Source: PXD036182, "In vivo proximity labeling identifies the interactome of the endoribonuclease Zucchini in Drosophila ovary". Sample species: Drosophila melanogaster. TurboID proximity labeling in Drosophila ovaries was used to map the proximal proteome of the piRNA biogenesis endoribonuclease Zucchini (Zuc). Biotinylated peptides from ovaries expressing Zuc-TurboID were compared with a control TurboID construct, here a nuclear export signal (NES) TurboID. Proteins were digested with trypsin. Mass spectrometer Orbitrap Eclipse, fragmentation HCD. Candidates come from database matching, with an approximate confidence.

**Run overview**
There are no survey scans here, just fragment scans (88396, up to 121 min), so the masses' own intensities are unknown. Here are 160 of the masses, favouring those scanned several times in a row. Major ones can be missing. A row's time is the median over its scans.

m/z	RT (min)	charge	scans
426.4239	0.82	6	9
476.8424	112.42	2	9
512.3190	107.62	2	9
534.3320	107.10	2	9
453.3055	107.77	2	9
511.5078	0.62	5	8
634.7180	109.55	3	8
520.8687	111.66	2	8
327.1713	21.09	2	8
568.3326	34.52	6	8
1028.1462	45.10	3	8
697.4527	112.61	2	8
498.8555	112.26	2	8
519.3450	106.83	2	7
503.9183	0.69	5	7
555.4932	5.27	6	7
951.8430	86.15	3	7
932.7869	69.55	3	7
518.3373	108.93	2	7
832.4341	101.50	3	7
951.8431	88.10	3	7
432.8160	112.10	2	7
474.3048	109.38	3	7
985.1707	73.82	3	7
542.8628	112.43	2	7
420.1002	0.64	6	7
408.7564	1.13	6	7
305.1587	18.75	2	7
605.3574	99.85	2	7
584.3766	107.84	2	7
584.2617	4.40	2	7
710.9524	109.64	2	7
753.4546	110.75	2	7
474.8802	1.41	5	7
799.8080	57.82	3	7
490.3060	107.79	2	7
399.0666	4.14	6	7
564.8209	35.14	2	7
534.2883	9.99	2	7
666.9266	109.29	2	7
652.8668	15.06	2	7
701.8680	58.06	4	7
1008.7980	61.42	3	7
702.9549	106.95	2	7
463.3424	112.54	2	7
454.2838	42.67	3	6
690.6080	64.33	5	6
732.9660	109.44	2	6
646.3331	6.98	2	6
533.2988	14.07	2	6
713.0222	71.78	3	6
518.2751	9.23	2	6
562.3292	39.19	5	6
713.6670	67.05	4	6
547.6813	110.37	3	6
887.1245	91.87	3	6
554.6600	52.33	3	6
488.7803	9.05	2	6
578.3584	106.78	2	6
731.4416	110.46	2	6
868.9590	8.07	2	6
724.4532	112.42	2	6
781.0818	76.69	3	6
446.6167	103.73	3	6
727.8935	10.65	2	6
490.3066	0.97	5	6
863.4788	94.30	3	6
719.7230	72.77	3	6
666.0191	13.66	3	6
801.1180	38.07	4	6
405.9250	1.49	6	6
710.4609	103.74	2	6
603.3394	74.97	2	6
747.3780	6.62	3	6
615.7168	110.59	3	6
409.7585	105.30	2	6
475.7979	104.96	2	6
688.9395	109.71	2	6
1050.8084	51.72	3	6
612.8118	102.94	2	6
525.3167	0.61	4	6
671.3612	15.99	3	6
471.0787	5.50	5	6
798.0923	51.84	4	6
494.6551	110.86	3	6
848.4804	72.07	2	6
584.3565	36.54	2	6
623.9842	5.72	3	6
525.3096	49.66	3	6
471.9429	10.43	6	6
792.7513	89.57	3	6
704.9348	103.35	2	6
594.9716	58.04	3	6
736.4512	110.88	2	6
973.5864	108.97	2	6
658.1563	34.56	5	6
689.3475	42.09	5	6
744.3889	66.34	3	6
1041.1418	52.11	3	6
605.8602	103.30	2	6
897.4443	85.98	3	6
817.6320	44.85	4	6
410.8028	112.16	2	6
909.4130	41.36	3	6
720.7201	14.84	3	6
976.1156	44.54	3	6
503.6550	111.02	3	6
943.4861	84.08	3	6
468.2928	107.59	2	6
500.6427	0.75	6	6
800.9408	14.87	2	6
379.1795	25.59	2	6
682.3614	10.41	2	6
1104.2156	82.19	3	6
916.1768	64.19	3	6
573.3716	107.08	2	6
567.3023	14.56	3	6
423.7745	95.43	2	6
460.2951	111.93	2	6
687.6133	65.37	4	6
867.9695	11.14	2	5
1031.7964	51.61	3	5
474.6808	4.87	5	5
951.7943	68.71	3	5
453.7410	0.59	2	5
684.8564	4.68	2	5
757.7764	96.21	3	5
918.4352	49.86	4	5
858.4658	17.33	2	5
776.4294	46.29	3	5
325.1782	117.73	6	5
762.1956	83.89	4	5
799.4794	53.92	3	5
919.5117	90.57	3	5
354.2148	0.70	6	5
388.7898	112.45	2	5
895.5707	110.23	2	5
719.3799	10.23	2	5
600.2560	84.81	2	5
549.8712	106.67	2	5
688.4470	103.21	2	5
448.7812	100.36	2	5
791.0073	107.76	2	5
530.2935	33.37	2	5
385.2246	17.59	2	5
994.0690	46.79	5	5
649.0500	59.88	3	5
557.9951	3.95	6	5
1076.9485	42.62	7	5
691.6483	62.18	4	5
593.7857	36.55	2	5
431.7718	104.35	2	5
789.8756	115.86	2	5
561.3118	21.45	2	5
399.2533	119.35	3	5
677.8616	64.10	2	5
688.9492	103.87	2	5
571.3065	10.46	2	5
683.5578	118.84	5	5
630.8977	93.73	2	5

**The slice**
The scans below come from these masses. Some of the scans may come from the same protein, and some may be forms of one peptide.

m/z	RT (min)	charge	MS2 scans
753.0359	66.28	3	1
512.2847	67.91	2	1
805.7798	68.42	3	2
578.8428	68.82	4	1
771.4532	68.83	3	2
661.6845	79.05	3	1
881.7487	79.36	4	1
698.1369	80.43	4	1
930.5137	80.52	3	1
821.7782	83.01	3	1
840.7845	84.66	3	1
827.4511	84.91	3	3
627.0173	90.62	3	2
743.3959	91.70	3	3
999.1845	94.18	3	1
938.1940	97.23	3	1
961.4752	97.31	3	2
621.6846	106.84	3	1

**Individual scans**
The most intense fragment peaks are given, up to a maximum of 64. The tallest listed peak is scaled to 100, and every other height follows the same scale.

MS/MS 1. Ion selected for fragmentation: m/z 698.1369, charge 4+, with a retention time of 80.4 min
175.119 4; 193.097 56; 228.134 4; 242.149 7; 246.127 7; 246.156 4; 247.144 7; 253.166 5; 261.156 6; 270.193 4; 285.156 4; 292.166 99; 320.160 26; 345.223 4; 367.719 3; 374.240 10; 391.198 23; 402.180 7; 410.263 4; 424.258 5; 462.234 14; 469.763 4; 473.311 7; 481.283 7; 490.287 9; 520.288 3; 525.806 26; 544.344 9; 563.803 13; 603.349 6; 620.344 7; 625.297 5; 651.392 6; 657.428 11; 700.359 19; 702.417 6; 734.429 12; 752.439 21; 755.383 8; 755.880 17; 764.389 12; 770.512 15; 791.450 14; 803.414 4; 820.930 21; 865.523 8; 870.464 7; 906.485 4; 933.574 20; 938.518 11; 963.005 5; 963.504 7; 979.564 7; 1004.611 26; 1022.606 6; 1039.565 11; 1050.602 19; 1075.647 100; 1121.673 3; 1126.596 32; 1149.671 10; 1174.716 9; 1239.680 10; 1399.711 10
What each peak is:
y1	175.12
y2	246.16
y3	345.22
y6	734.43
y6++	367.72
y7	791.45
y8	938.52
y8++	469.76
y9	1039.57
y9++	520.29
y10	1126.60
y10++	563.80
y11	1239.68
y11++	620.34
y12	1399.71
y12++	700.36
y13++	764.39
y14++	820.93
y15++	870.46
y17++	963.01
b2	270.19
b4	481.28
b6	651.39
b7	752.44
b8	865.52
b9	979.56
b9++	490.29
b10	1050.60
b10++	525.81
b11	1149.67
y13-H2O++	755.38
y13-NH3++	755.88
b2-NH3	253.17
b8-H2O++	424.26
a10	1022.61
a11	1121.67
int(NL)	228.13
int(LQ)	242.15
int(NLG)	285.16
int(LQC[Carbamidomethyl])	402.18
y17++ isotope	963.50
Interpretation: LRPNLGTLNAVLQC[Carbamidomethyl]ISTFGNFKVAR
Conf.: 99%

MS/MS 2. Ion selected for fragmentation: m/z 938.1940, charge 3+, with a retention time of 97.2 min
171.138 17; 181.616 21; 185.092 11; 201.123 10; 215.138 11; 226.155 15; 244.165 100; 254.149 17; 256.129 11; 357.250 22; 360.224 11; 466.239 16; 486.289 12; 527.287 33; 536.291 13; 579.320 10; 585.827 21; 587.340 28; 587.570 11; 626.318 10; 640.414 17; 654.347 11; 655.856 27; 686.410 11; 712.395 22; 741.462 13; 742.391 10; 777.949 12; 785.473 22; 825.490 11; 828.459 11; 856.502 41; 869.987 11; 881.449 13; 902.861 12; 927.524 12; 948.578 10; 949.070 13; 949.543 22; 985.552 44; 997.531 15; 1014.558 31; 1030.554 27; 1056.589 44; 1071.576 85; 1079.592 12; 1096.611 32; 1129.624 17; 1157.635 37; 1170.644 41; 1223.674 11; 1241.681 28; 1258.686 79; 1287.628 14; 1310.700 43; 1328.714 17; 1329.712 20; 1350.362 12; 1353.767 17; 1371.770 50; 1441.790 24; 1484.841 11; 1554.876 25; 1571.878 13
What each peak is:
y2	244.17
y3	357.25
y4	486.29
y5	587.34
y6	686.41
y7	785.47
y9	985.55
y10	1056.59
y11	1157.64
y11++	579.32
y12	1258.69
y13	1371.77
y14	1484.84
y15	1571.88
b6	640.41
b7	741.46
b9	927.52
b10	1014.56
b11	1071.58
b11++	536.29
b12	1170.64
b12++	585.83
b13	1241.68
b14	1328.71
b15	1441.79
b16	1554.88
b16++	777.95
b17++	828.46
y2-H2O	226.16
y13-H2O	1353.77
b10-NH3	997.53
b11-H2O++	527.29
b13-H2O	1223.67
b14-H2O	1310.70
b14-H2O++	655.86
b15-H2O++	712.40
b18-H2O++	869.99
int(SL)	201.12
int(IT)	215.14
b14 isotope	1329.71
Interpretation: VVRTAITDASGVASLLTTAEAVVTEIPK
Conf.: 99%

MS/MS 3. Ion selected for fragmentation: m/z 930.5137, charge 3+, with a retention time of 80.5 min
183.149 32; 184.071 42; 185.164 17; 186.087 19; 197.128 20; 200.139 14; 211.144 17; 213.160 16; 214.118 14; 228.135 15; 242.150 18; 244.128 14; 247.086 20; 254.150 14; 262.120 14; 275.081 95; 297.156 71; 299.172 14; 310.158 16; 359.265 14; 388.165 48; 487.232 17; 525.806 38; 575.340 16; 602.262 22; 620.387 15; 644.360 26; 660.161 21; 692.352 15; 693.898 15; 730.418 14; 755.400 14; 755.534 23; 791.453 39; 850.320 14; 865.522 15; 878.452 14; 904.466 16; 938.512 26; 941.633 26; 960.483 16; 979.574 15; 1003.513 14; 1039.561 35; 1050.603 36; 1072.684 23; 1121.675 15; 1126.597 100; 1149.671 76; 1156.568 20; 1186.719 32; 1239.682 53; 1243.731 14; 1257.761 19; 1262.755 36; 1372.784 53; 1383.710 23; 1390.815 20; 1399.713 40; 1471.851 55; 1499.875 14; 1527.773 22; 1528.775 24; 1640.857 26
The same neutral mass as scan 1, in a different charge state and at about the same time. Shared peaks include that scan's b10++, b11, y7, y8, y9, y10, y11 and y12.
What each peak is:
y5	620.39
y7	791.45
y8	938.51
y9	1039.56
y10	1126.60
y11	1239.68
y12	1399.71
y13	1527.77
y14	1640.86
b8	865.52
b9	979.57
b10	1050.60
b10++	525.81
b11	1149.67
b11++	575.34
b12	1262.76
b13	1390.82
a11	1121.68
int(LNA)	299.17
y13 isotope	1528.78
Interpretation: LRPNLGTLNAVLQC[Carbamidomethyl]ISTFGNFKVAR
Conf.: 99%

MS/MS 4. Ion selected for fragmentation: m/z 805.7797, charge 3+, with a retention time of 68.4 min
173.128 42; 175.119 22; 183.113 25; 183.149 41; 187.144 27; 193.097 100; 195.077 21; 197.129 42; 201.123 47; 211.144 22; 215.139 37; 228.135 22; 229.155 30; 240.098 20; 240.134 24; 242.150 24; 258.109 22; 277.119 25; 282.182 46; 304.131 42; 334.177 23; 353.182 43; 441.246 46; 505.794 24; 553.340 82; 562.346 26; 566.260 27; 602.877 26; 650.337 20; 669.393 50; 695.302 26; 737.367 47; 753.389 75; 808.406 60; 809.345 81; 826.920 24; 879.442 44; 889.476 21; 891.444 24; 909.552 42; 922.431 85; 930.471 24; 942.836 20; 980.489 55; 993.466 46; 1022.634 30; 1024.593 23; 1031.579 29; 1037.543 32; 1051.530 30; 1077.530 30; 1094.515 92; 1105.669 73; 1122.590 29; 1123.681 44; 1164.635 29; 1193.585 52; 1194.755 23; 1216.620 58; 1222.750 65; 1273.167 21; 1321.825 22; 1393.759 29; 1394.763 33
What each peak is:
y5	566.26
y6	695.30
y7	809.35
y8	922.43
y9	993.47
y10	1094.52
y11	1193.59
b9	909.55
b10	1022.63
b11	1123.68
b11++	562.35
b12	1222.75
b13	1321.83
b11-H2O	1105.67
b11-H2O++	553.34
b12-H2O++	602.88
a12	1194.76
int(ALG)	242.15
Interpretation: VALGARLVELTVVTALNEC[Carbamidomethyl]SATK
Conf.: 90%

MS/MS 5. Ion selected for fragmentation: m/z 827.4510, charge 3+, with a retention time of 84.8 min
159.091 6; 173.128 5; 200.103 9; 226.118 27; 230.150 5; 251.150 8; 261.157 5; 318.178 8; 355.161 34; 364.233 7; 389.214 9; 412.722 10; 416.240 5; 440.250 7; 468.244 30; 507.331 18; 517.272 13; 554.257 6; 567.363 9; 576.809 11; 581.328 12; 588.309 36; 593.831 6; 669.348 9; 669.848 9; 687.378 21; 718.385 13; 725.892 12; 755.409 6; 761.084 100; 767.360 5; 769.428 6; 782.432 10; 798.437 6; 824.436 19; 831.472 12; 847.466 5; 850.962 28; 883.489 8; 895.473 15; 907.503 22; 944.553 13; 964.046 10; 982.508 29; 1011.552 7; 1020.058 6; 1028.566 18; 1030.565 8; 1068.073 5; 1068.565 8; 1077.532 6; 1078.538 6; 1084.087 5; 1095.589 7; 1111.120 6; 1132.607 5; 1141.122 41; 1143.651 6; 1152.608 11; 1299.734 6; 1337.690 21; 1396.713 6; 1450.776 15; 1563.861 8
What each peak is: no assignments
Interpretation: no confident match

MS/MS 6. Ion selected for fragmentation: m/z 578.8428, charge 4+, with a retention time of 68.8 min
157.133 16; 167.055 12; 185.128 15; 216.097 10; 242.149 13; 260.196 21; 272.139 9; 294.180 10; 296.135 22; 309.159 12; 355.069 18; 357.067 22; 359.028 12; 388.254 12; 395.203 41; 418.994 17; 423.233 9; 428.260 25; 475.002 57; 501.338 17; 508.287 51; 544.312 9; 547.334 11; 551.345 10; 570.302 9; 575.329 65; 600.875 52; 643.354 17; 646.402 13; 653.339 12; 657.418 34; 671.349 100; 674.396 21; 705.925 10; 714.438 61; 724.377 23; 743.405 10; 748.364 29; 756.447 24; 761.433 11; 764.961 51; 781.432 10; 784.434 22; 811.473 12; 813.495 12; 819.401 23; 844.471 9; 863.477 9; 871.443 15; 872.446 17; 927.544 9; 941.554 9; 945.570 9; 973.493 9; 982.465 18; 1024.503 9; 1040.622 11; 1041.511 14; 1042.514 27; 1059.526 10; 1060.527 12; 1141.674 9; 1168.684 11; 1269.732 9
What each peak is:
y2	260.20
y3	388.25
y4	501.34
y8	945.57
y9++	551.35
y10++	600.88
y11++	657.42
y12++	714.44
y13++	764.96
b3	296.14
b4	395.20
b5	508.29
b6	671.35
b7	784.43
y12-NH3++	705.93
y13-NH3++	756.45
b6-H2O	653.34
a6	643.35
int(TN)	216.10
int(LQ)	242.15
Interpretation: ASHVLYITNLVRPFTVLQLK
Conf.: 99%

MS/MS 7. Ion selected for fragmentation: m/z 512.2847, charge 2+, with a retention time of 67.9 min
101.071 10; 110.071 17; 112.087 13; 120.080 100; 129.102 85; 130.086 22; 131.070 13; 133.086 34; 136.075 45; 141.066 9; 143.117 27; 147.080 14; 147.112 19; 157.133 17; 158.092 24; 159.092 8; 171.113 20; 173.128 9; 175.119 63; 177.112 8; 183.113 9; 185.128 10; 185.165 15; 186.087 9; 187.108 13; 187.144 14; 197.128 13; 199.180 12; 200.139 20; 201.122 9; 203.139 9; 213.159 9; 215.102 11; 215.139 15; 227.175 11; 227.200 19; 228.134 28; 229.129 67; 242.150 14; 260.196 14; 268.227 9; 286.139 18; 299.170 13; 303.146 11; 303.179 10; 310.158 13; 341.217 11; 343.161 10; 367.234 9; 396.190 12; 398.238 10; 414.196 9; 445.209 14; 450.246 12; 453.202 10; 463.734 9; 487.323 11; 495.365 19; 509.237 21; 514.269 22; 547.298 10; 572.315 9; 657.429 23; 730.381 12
What each peak is: no assignments
Interpretation: none found

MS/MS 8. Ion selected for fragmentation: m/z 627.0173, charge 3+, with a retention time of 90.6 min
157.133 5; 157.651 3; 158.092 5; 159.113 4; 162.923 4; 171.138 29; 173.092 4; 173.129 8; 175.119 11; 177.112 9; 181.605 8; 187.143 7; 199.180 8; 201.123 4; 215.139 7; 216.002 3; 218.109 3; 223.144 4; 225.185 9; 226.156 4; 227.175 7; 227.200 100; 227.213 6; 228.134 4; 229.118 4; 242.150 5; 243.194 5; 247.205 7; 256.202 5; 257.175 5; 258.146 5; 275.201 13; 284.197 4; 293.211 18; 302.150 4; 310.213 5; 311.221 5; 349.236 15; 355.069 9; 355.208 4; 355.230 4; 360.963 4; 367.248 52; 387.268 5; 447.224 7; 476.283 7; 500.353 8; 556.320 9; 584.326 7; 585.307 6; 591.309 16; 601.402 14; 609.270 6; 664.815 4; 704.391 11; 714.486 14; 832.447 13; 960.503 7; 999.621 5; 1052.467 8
What each peak is:
y1	175.12
y3	387.27
y4	500.35
y5	601.40
y6	714.49
y9	999.62
b10	1052.47
y1-NH3	158.09
y6-NH3++	349.24
a2	159.11
Interpretation: VSFTGQM[Oxidation]LGDILTLLVR
Conf.: 90%

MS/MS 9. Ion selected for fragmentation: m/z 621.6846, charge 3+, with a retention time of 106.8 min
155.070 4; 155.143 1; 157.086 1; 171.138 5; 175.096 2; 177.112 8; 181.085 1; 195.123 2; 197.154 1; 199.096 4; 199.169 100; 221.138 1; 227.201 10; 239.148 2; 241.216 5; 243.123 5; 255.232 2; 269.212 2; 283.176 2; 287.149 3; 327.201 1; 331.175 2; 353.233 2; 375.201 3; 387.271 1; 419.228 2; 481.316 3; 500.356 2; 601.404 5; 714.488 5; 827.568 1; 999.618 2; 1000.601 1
Relative to scan 8, the neutral mass is about 16.00 Da lighter. Recurring here: that scan's y3, y4, y5, y6 and y9.
What each peak is:
y3	387.27
y4	500.36
y5	601.40
y6	714.49
y7	827.57
y9	999.62
Interpretation: VSFTGQMLGDILTLLVR
Conf.: 90%

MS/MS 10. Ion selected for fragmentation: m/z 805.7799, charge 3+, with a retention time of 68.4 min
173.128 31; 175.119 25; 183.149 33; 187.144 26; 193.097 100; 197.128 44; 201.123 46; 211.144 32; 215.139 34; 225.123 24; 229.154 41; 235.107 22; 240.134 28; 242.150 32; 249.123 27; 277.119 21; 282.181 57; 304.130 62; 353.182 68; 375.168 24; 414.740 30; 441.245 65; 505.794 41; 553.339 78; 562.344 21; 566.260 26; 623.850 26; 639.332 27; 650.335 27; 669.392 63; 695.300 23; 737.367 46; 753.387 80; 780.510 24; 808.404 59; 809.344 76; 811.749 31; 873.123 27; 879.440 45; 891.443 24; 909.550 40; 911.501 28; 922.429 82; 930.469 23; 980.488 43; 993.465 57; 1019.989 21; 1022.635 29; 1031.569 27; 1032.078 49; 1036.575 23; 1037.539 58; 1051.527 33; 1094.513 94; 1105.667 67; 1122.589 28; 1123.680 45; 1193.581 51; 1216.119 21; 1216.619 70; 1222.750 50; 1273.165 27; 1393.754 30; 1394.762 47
Same precursor as scan 4 and at about the same time. Recurring here: scan 4's b12, y5, y6, y7, y8, y9, y10 and y11.
What each peak is:
y5	566.26
y6	695.30
y7	809.34
y8	922.43
y9	993.47
y10	1094.51
y11	1193.58
b8	780.51
b9	909.55
b10	1022.64
b11	1123.68
b11++	562.34
b12	1222.75
b11-H2O	1105.67
b11-H2O++	553.34
int(ALG)	242.15
Interpretation: VALGARLVELTVVTALNEC[Carbamidomethyl]SATK
Conf.: 99%

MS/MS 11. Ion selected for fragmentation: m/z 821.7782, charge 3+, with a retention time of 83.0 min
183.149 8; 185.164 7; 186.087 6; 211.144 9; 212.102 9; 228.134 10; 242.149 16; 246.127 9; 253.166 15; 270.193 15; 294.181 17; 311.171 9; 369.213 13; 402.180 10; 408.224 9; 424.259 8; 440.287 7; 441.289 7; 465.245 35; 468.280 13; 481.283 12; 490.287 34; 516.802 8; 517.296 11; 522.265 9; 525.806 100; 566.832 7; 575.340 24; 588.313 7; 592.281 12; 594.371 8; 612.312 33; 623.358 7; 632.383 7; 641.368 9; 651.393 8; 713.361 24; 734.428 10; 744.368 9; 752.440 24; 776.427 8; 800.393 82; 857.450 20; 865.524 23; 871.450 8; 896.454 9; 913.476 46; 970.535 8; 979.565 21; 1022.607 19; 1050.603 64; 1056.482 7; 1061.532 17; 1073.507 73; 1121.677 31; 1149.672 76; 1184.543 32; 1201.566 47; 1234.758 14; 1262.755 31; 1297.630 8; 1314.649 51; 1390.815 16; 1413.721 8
Against scan 1, the neutral mass is about 326.21 Da lighter. Shared peaks include that scan's b6, b7, b8, b9, b9++, b10, b10++ and b11. Moved by the same mass: scan 1's y6 to 408.22 (y3 here), y7 to 465.25 (y4 here), y8 to 612.31 (y5 here), y9 to 713.36 (y6 here), y10 to 800.39 (y7 here).
What each peak is:
y2	294.18
y3	408.22
y4	465.25
y5	612.31
y6	713.36
y7	800.39
y8	913.48
y9	1073.51
y10	1201.57
y11	1314.65
y12	1413.72
b2	270.19
b4	481.28
b5	594.37
b6	651.39
b7	752.44
b8	865.52
b9	979.57
b9++	490.29
b10	1050.60
b10++	525.81
b11	1149.67
b11++	575.34
b12	1262.76
b13	1390.82
y8-NH3	896.45
y9-NH3	1056.48
y10-NH3	1184.54
y10-H2O++	592.28
y11-NH3	1297.63
b2-NH3	253.17
b7-H2O	734.43
b8-H2O++	424.26
b10-H2O++	516.80
b10-NH3++	517.30
b11-NH3++	566.83
a10	1022.61
a11	1121.68
a12	1234.76
int(NA)	186.09
int(PN)	212.10
int(NL)	228.13
int(LQ)	242.15
int(LQC[Carbamidomethyl])	402.18
Interpretation: LRPNLGTLNAVLQC[Carbamidomethyl]ISTFGNFK
Conf.: 99%

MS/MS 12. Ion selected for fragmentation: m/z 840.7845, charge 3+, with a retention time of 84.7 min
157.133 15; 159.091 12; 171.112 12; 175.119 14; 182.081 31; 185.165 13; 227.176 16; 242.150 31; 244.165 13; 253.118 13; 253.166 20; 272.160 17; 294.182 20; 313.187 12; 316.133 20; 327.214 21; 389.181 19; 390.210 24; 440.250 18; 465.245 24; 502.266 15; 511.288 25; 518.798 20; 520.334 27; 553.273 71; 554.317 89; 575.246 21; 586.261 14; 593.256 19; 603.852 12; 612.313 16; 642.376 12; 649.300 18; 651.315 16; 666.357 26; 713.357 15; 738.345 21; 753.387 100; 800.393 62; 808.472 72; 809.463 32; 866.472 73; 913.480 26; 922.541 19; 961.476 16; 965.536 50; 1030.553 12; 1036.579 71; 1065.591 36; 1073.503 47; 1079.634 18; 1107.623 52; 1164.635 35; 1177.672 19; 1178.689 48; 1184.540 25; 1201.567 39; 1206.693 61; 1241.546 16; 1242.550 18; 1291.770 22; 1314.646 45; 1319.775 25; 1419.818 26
What each peak is:
y2	294.18
y4	465.25
y5	612.31
y6	713.36
y7	800.39
y8	913.48
y9	1073.50
y10	1201.57
y11	1314.65
b1	171.11
b2	327.21
b7	809.46
b8	922.54
b9	1036.58
b9++	518.80
b10	1107.62
b10++	554.32
b11	1206.69
b11++	603.85
b12	1319.78
y3-H2O	390.21
y10-NH3	1184.54
a10	1079.63
int(LGT)	272.16
Interpretation: [Carbamidomethyl]-LRPNLGTLNAVLQC[Carbamidomethyl]ISTFGNFK
Conf.: 40%

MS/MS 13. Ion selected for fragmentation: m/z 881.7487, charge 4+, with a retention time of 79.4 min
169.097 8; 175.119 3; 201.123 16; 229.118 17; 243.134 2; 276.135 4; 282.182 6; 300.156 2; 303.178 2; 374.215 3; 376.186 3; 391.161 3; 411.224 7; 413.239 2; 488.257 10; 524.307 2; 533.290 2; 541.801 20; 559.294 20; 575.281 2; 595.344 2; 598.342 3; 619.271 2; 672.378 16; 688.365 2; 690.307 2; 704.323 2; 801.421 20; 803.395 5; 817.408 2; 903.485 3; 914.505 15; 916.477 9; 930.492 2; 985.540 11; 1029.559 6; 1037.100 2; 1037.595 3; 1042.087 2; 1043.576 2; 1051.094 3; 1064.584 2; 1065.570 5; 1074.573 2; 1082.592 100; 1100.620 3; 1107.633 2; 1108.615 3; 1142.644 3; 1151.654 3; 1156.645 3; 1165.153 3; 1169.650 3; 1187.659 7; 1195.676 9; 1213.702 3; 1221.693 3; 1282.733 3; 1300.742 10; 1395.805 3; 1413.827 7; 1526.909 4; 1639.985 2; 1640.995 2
What each peak is:
y1	175.12
y2	303.18
y3	374.22
y4	488.26
y5	559.29
y6	672.38
y7	801.42
y8	914.51
y9	985.54
y10	1082.59
y10++	541.80
y11	1195.68
y11++	598.34
y13	1395.81
b2	229.12
b3	376.19
b5	619.27
b6	690.31
b7	803.40
b8	916.48
b9	1029.56
b10	1142.64
b20++	1108.62
b21++	1165.15
b22++	1221.69
y10-H2O	1064.58
y10-NH3	1065.57
y10-NH3++	533.29
b21-NH3++	1156.65
a2	201.12
int(PA)	169.10
int(LE)	243.13
int(FQ)	276.14
int(IPA)	282.18
int(DAL)	300.16
int(FQD)	391.16
int(PALE)	411.22
int(DALL)	413.24
int(PALEL)	524.31
int(PALELA)	595.34
Interpretation: VEFQDALLLLSEKKISSVQSIIPALELANAQR
Conf.: 99%

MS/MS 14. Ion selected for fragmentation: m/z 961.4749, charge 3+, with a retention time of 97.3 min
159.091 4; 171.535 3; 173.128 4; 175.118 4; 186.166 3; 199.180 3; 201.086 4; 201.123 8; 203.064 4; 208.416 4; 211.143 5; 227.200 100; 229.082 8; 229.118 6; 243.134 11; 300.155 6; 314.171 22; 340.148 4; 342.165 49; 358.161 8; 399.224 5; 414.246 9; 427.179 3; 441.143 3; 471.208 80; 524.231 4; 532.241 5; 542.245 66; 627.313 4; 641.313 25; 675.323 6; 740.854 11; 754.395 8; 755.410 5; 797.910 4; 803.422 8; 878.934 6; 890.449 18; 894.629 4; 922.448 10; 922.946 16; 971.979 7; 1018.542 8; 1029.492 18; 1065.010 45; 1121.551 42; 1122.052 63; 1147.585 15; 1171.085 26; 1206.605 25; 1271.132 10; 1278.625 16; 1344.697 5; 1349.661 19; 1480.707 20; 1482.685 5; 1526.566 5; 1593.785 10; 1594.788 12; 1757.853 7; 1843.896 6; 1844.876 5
What each peak is:
y1	175.12
y4	414.25
y6	675.32
y7	803.42
y8	890.45
y9	1018.54
y10	1147.59
y11	1278.63
y12	1349.66
y13	1480.71
y13++	740.85
y14	1593.79
y15++	878.93
y16	1843.90
y16++	922.45
y17++	971.98
y18++	1029.49
y19++	1065.01
y20++	1121.55
y21++	1171.09
y22++	1206.61
y23++	1271.13
b2	229.08
b3	342.17
b4	471.21
b5	542.25
b6	641.31
b7	754.40
b5-H2O	524.23
a2	201.09
a3	314.17
int(DL-CO)	201.12
int(DL)	229.12
int(LE)	243.13
int(EAV)	300.16
int(DLE-H2O)	340.15
int(DLE)	358.16
int(VLAD)	399.22
y16++ isotope	922.95
y20++ isotope	1122.05
y14 isotope	1594.79
Interpretation: [Acetyl]-ADLEAVLADVSYLMAMEKSKC[Carbamidomethyl]TPAAR
Conf.: 99%

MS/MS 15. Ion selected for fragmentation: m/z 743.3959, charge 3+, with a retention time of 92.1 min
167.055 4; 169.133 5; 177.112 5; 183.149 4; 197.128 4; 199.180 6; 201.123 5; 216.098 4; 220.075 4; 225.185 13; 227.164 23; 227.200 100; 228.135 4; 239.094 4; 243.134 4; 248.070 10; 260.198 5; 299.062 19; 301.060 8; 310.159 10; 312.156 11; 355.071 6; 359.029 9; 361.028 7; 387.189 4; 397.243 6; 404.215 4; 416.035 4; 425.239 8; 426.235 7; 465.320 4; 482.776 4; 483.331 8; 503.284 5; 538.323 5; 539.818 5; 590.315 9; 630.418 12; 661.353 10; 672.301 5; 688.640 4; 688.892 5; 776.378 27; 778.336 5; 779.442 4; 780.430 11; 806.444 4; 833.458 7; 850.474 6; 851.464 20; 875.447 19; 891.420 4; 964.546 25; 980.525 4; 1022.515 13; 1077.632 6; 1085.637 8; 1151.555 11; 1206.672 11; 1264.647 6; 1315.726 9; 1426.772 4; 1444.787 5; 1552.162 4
What each peak is:
y3	404.22
y4	503.28
y5	590.32
y6	661.35
y7	776.38
y8	875.45
y9	1022.52
y10	1151.56
y11	1264.65
b8	780.43
b9	851.46
b10	964.55
b11	1077.63
b12	1206.67
y3-NH3	387.19
b9-H2O	833.46
a2	183.15
Interpretation: IPGTPSLNALIEFVDASVQEK
Conf.: 99%

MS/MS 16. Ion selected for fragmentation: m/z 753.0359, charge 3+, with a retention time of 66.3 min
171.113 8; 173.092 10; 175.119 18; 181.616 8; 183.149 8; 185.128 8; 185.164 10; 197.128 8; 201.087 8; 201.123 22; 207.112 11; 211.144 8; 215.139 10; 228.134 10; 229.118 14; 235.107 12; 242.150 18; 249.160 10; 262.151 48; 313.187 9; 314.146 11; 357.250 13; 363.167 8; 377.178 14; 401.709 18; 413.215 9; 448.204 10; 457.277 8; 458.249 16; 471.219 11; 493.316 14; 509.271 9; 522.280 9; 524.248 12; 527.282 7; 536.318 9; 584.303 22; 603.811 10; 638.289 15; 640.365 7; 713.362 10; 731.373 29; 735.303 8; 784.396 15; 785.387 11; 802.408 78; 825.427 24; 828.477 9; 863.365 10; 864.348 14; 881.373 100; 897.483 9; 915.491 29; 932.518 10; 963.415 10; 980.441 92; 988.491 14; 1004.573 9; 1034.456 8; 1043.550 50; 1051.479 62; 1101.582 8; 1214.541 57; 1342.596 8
What each peak is:
y1	175.12
y2	262.15
y3	377.18
y4	524.25
y5	638.29
y7	881.37
y8	980.44
y9	1051.48
y10	1214.54
y11	1342.60
b5	471.22
b6	584.30
b7	731.37
b8	802.41
b9	915.49
b10	1043.55
y6-NH3	735.30
y7-H2O	863.37
y7-NH3	864.35
y8-NH3	963.42
y9-NH3	1034.46
b7-H2O	713.36
b8-H2O	784.40
b8-NH3	785.39
b9-H2O	897.48
int(AV)	171.11
int(AL)	185.13
int(VE-CO)	201.12
int(YA-CO)	207.11
int(VE)	229.12
int(YA)	235.11
int(LQ)	242.15
int(QAL)	313.19
int(QYA)	363.17
Interpretation: SPSQALFALQYAVENNFDSR
Conf.: 95%
Probably co-isolated: NAQVLTDGTFVQGRPPLLLYGTMVYVR (4+), giving b3 314.15, b4 413.22, y4 536.32, y7 825.43, y8 988.49, y9 1101.58

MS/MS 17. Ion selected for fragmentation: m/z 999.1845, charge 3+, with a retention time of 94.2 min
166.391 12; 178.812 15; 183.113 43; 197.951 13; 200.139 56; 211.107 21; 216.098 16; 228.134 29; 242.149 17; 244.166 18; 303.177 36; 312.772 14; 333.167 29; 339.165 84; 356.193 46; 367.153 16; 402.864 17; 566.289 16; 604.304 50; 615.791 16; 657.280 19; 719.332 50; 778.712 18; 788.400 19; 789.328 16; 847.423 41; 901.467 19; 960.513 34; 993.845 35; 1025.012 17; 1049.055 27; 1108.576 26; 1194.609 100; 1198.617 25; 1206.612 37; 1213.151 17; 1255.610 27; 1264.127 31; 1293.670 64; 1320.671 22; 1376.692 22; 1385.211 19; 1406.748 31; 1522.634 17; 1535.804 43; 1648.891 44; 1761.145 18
What each peak is:
y2	303.18
y5	604.30
y6	719.33
y7	847.42
y8	960.51
y10	1194.61
y11	1293.67
y12	1406.75
y13	1535.80
y14	1648.89
y21++	1206.61
y22++	1264.13
y23++	1320.67
b2	228.13
b3	356.19
y22-NH3++	1255.61
b2-NH3	211.11
b3-NH3	339.17
b5-H2O	566.29
a2	200.14
int(TN)	216.10
int(QL)	242.15
Interpretation: QVQLDTNTFNSVIEIVSFLKDTAEQR
Conf.: 99%

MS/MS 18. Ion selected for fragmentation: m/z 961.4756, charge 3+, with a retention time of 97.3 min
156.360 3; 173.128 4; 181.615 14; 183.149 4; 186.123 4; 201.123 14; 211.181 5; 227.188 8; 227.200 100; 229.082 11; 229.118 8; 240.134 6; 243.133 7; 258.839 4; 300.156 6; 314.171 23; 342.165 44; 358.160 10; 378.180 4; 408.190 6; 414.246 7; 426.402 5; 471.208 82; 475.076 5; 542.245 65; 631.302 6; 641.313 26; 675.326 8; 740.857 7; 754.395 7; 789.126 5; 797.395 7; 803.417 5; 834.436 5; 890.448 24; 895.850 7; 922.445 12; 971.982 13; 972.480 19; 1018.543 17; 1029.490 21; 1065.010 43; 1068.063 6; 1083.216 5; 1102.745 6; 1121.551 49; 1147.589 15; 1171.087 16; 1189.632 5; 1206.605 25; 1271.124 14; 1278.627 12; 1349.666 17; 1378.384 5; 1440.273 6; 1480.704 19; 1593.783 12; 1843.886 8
The same precursor as scan 14 and at about the same time. The peaks in common include that scan's y16++, y17++, y18++, y19++, y20++, y21++, y22++ and y23++.
What each peak is:
y4	414.25
y6	675.33
y7	803.42
y8	890.45
y9	1018.54
y10	1147.59
y11	1278.63
y12	1349.67
y13	1480.70
y13++	740.86
y14	1593.78
y14++	797.40
y16	1843.89
y16++	922.45
y17++	971.98
y18++	1029.49
y19++	1065.01
y20++	1121.55
y21++	1171.09
y22++	1206.61
y23++	1271.12
b2	229.08
b3	342.17
b4	471.21
b5	542.25
b6	641.31
b7	754.40
y11-NH3++	631.30
a3	314.17
int(DL-CO)	201.12
int(DL)	229.12
int(PAA)	240.13
int(LE)	243.13
int(EAV)	300.16
int(DLE)	358.16
y17++ isotope	972.48
Interpretation: [Acetyl]-ADLEAVLADVSYLMAMEKSKC[Carbamidomethyl]TPAAR
Conf.: 99%

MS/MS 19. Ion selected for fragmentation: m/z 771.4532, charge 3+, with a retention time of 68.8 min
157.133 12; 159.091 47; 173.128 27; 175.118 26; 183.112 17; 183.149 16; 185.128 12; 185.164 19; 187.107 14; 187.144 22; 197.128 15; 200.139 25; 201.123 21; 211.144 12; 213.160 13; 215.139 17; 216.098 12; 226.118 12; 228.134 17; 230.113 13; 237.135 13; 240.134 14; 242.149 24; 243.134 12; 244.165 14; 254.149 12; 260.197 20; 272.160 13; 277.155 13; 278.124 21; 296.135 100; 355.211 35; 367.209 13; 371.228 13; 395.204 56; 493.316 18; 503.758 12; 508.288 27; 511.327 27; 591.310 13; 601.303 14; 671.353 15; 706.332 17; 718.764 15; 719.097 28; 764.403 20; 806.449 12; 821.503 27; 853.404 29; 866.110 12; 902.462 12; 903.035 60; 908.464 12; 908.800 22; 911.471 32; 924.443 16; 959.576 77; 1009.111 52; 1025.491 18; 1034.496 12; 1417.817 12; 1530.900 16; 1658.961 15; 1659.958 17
The same neutral mass as scan 6, in a different charge state and at about the same time. Recurring here: scan 6's b3, b4, b5, b6 and y2.
What each peak is:
y2	260.20
y14++	821.50
y15++	903.04
y16++	959.58
y17++	1009.11
y18+++	718.76
b3	296.14
b4	395.20
b5	508.29
b6	671.35
b14++	806.45
y3-NH3	371.23
b3-H2O	278.12
a4	367.21
y18+++ isotope	719.10
Interpretation: ASHVLYITNLVRPFTVLQLK
Conf.: 90%
Probably co-isolated: GPLINASAVLGYQGWLAGYQTAFDTQQSK (4+), giving y5 591.31, y6 706.33, y7 853.40, y8 924.44, y9 1025.49

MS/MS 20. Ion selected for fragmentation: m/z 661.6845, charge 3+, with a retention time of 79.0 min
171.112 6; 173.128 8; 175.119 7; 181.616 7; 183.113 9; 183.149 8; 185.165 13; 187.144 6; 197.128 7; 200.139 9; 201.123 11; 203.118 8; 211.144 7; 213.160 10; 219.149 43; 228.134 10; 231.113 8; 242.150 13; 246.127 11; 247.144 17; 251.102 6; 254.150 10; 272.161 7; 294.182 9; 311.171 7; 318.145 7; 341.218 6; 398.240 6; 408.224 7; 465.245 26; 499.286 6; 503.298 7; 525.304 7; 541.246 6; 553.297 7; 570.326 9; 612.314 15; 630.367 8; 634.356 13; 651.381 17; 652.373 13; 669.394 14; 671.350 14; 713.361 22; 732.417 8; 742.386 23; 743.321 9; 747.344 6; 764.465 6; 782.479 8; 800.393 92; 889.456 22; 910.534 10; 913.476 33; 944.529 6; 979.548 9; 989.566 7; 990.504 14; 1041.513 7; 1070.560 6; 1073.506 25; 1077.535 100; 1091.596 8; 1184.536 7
Relative to scan 11, this peptide measures about 480.28 Da lighter. The peaks in common include that scan's y2, y3, y4, y5, y6, y7, y8 and y9. Shifted by that mass: scan 11's b6 to 171.11 (b2 here), b7 to 272.16 (b3 here), b9 to 499.29 (b5 here), b10 to 570.33 (b6 here), b11 to 669.39 (b7 here).
What each peak is:
y2	294.18
y3	408.22
y4	465.25
y5	612.31
y6	713.36
y7	800.39
y8	913.48
y9	1073.51
b2	171.11
b3	272.16
b5	499.29
b6	570.33
b7	669.39
b8	782.48
b9	910.53
b10	1070.56
y10-NH3	1184.54
b3-H2O	254.15
b6-NH3	553.30
b7-H2O	651.38
b7-NH3	652.37
b8-H2O	764.47
int(IS-CO)	173.13
int(IS-H2O)	183.11
int(VL-CO)	185.17
int(LN-CO)	200.14
int(IS)	201.12
int(VL)	213.16
int(LN)	228.13
int(LQ)	242.15
int(VLQ)	341.22
int(LNAV)	398.24
Interpretation: LGTLNAVLQC[Carbamidomethyl]ISTFGNFK
Conf.: 99%

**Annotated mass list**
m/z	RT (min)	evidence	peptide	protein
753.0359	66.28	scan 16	SPSQALFALQYAVENNFDSR	Ptcd3
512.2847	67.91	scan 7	not assigned	-
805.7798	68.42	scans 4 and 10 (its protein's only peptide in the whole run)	VALGARLVELTVVTALNEC[Carbamidomethyl]SATK	Ufl1 (rests on one peptide)
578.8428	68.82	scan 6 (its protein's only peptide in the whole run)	ASHVLYITNLVRPFTVLQLK	Acn (rests on one peptide)
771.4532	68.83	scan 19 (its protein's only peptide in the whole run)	ASHVLYITNLVRPFTVLQLK	Acn (rests on one peptide)
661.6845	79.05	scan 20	LGTLNAVLQC[Carbamidomethyl]ISTFGNFK	Ptcd3
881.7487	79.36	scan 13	VEFQDALLLLSEKKISSVQSIIPALELANAQR	Hsp60A
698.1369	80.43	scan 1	LRPNLGTLNAVLQC[Carbamidomethyl]ISTFGNFKVAR	Ptcd3
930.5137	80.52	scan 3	LRPNLGTLNAVLQC[Carbamidomethyl]ISTFGNFKVAR	Ptcd3
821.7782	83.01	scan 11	LRPNLGTLNAVLQC[Carbamidomethyl]ISTFGNFK	Ptcd3
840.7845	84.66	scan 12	[Carbamidomethyl]-LRPNLGTLNAVLQC[Carbamidomethyl]ISTFGNFK (only a guess)	Ptcd3, if the peptide is right
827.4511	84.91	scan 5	not assigned	-
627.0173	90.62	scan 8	VSFTGQM[Oxidation]LGDILTLLVR	Ptcd3
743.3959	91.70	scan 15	IPGTPSLNALIEFVDASVQEK	Ptcd3
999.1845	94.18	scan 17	QVQLDTNTFNSVIEIVSFLKDTAEQR	Ptcd3
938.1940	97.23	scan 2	VVRTAITDASGVASLLTTAEAVVTEIPK	Hsp60A
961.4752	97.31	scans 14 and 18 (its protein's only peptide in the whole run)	[Acetyl]-ADLEAVLADVSYLMAMEKSKC[Carbamidomethyl]TPAAR	Gprk1 (rests on one peptide)
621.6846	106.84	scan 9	VSFTGQMLGDILTLLVR	Ptcd3

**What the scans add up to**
- Scans 1, 3, 8, 9, 11, 15, 16, 17 and 20: 7 peptides of Small ribosomal subunit protein mS39 (Ptcd3, A1Z9A8). These scans cover residues 256-281, 297-321, 544-560 and 581-621 of its 652 residues. Scan 12 may belong here too.
- Scans 2 and 13: 2 peptides of Heat shock protein 60A (Hsp60A, O02649). These scans cover residues 233-264 and 520-547 of its 573 residues.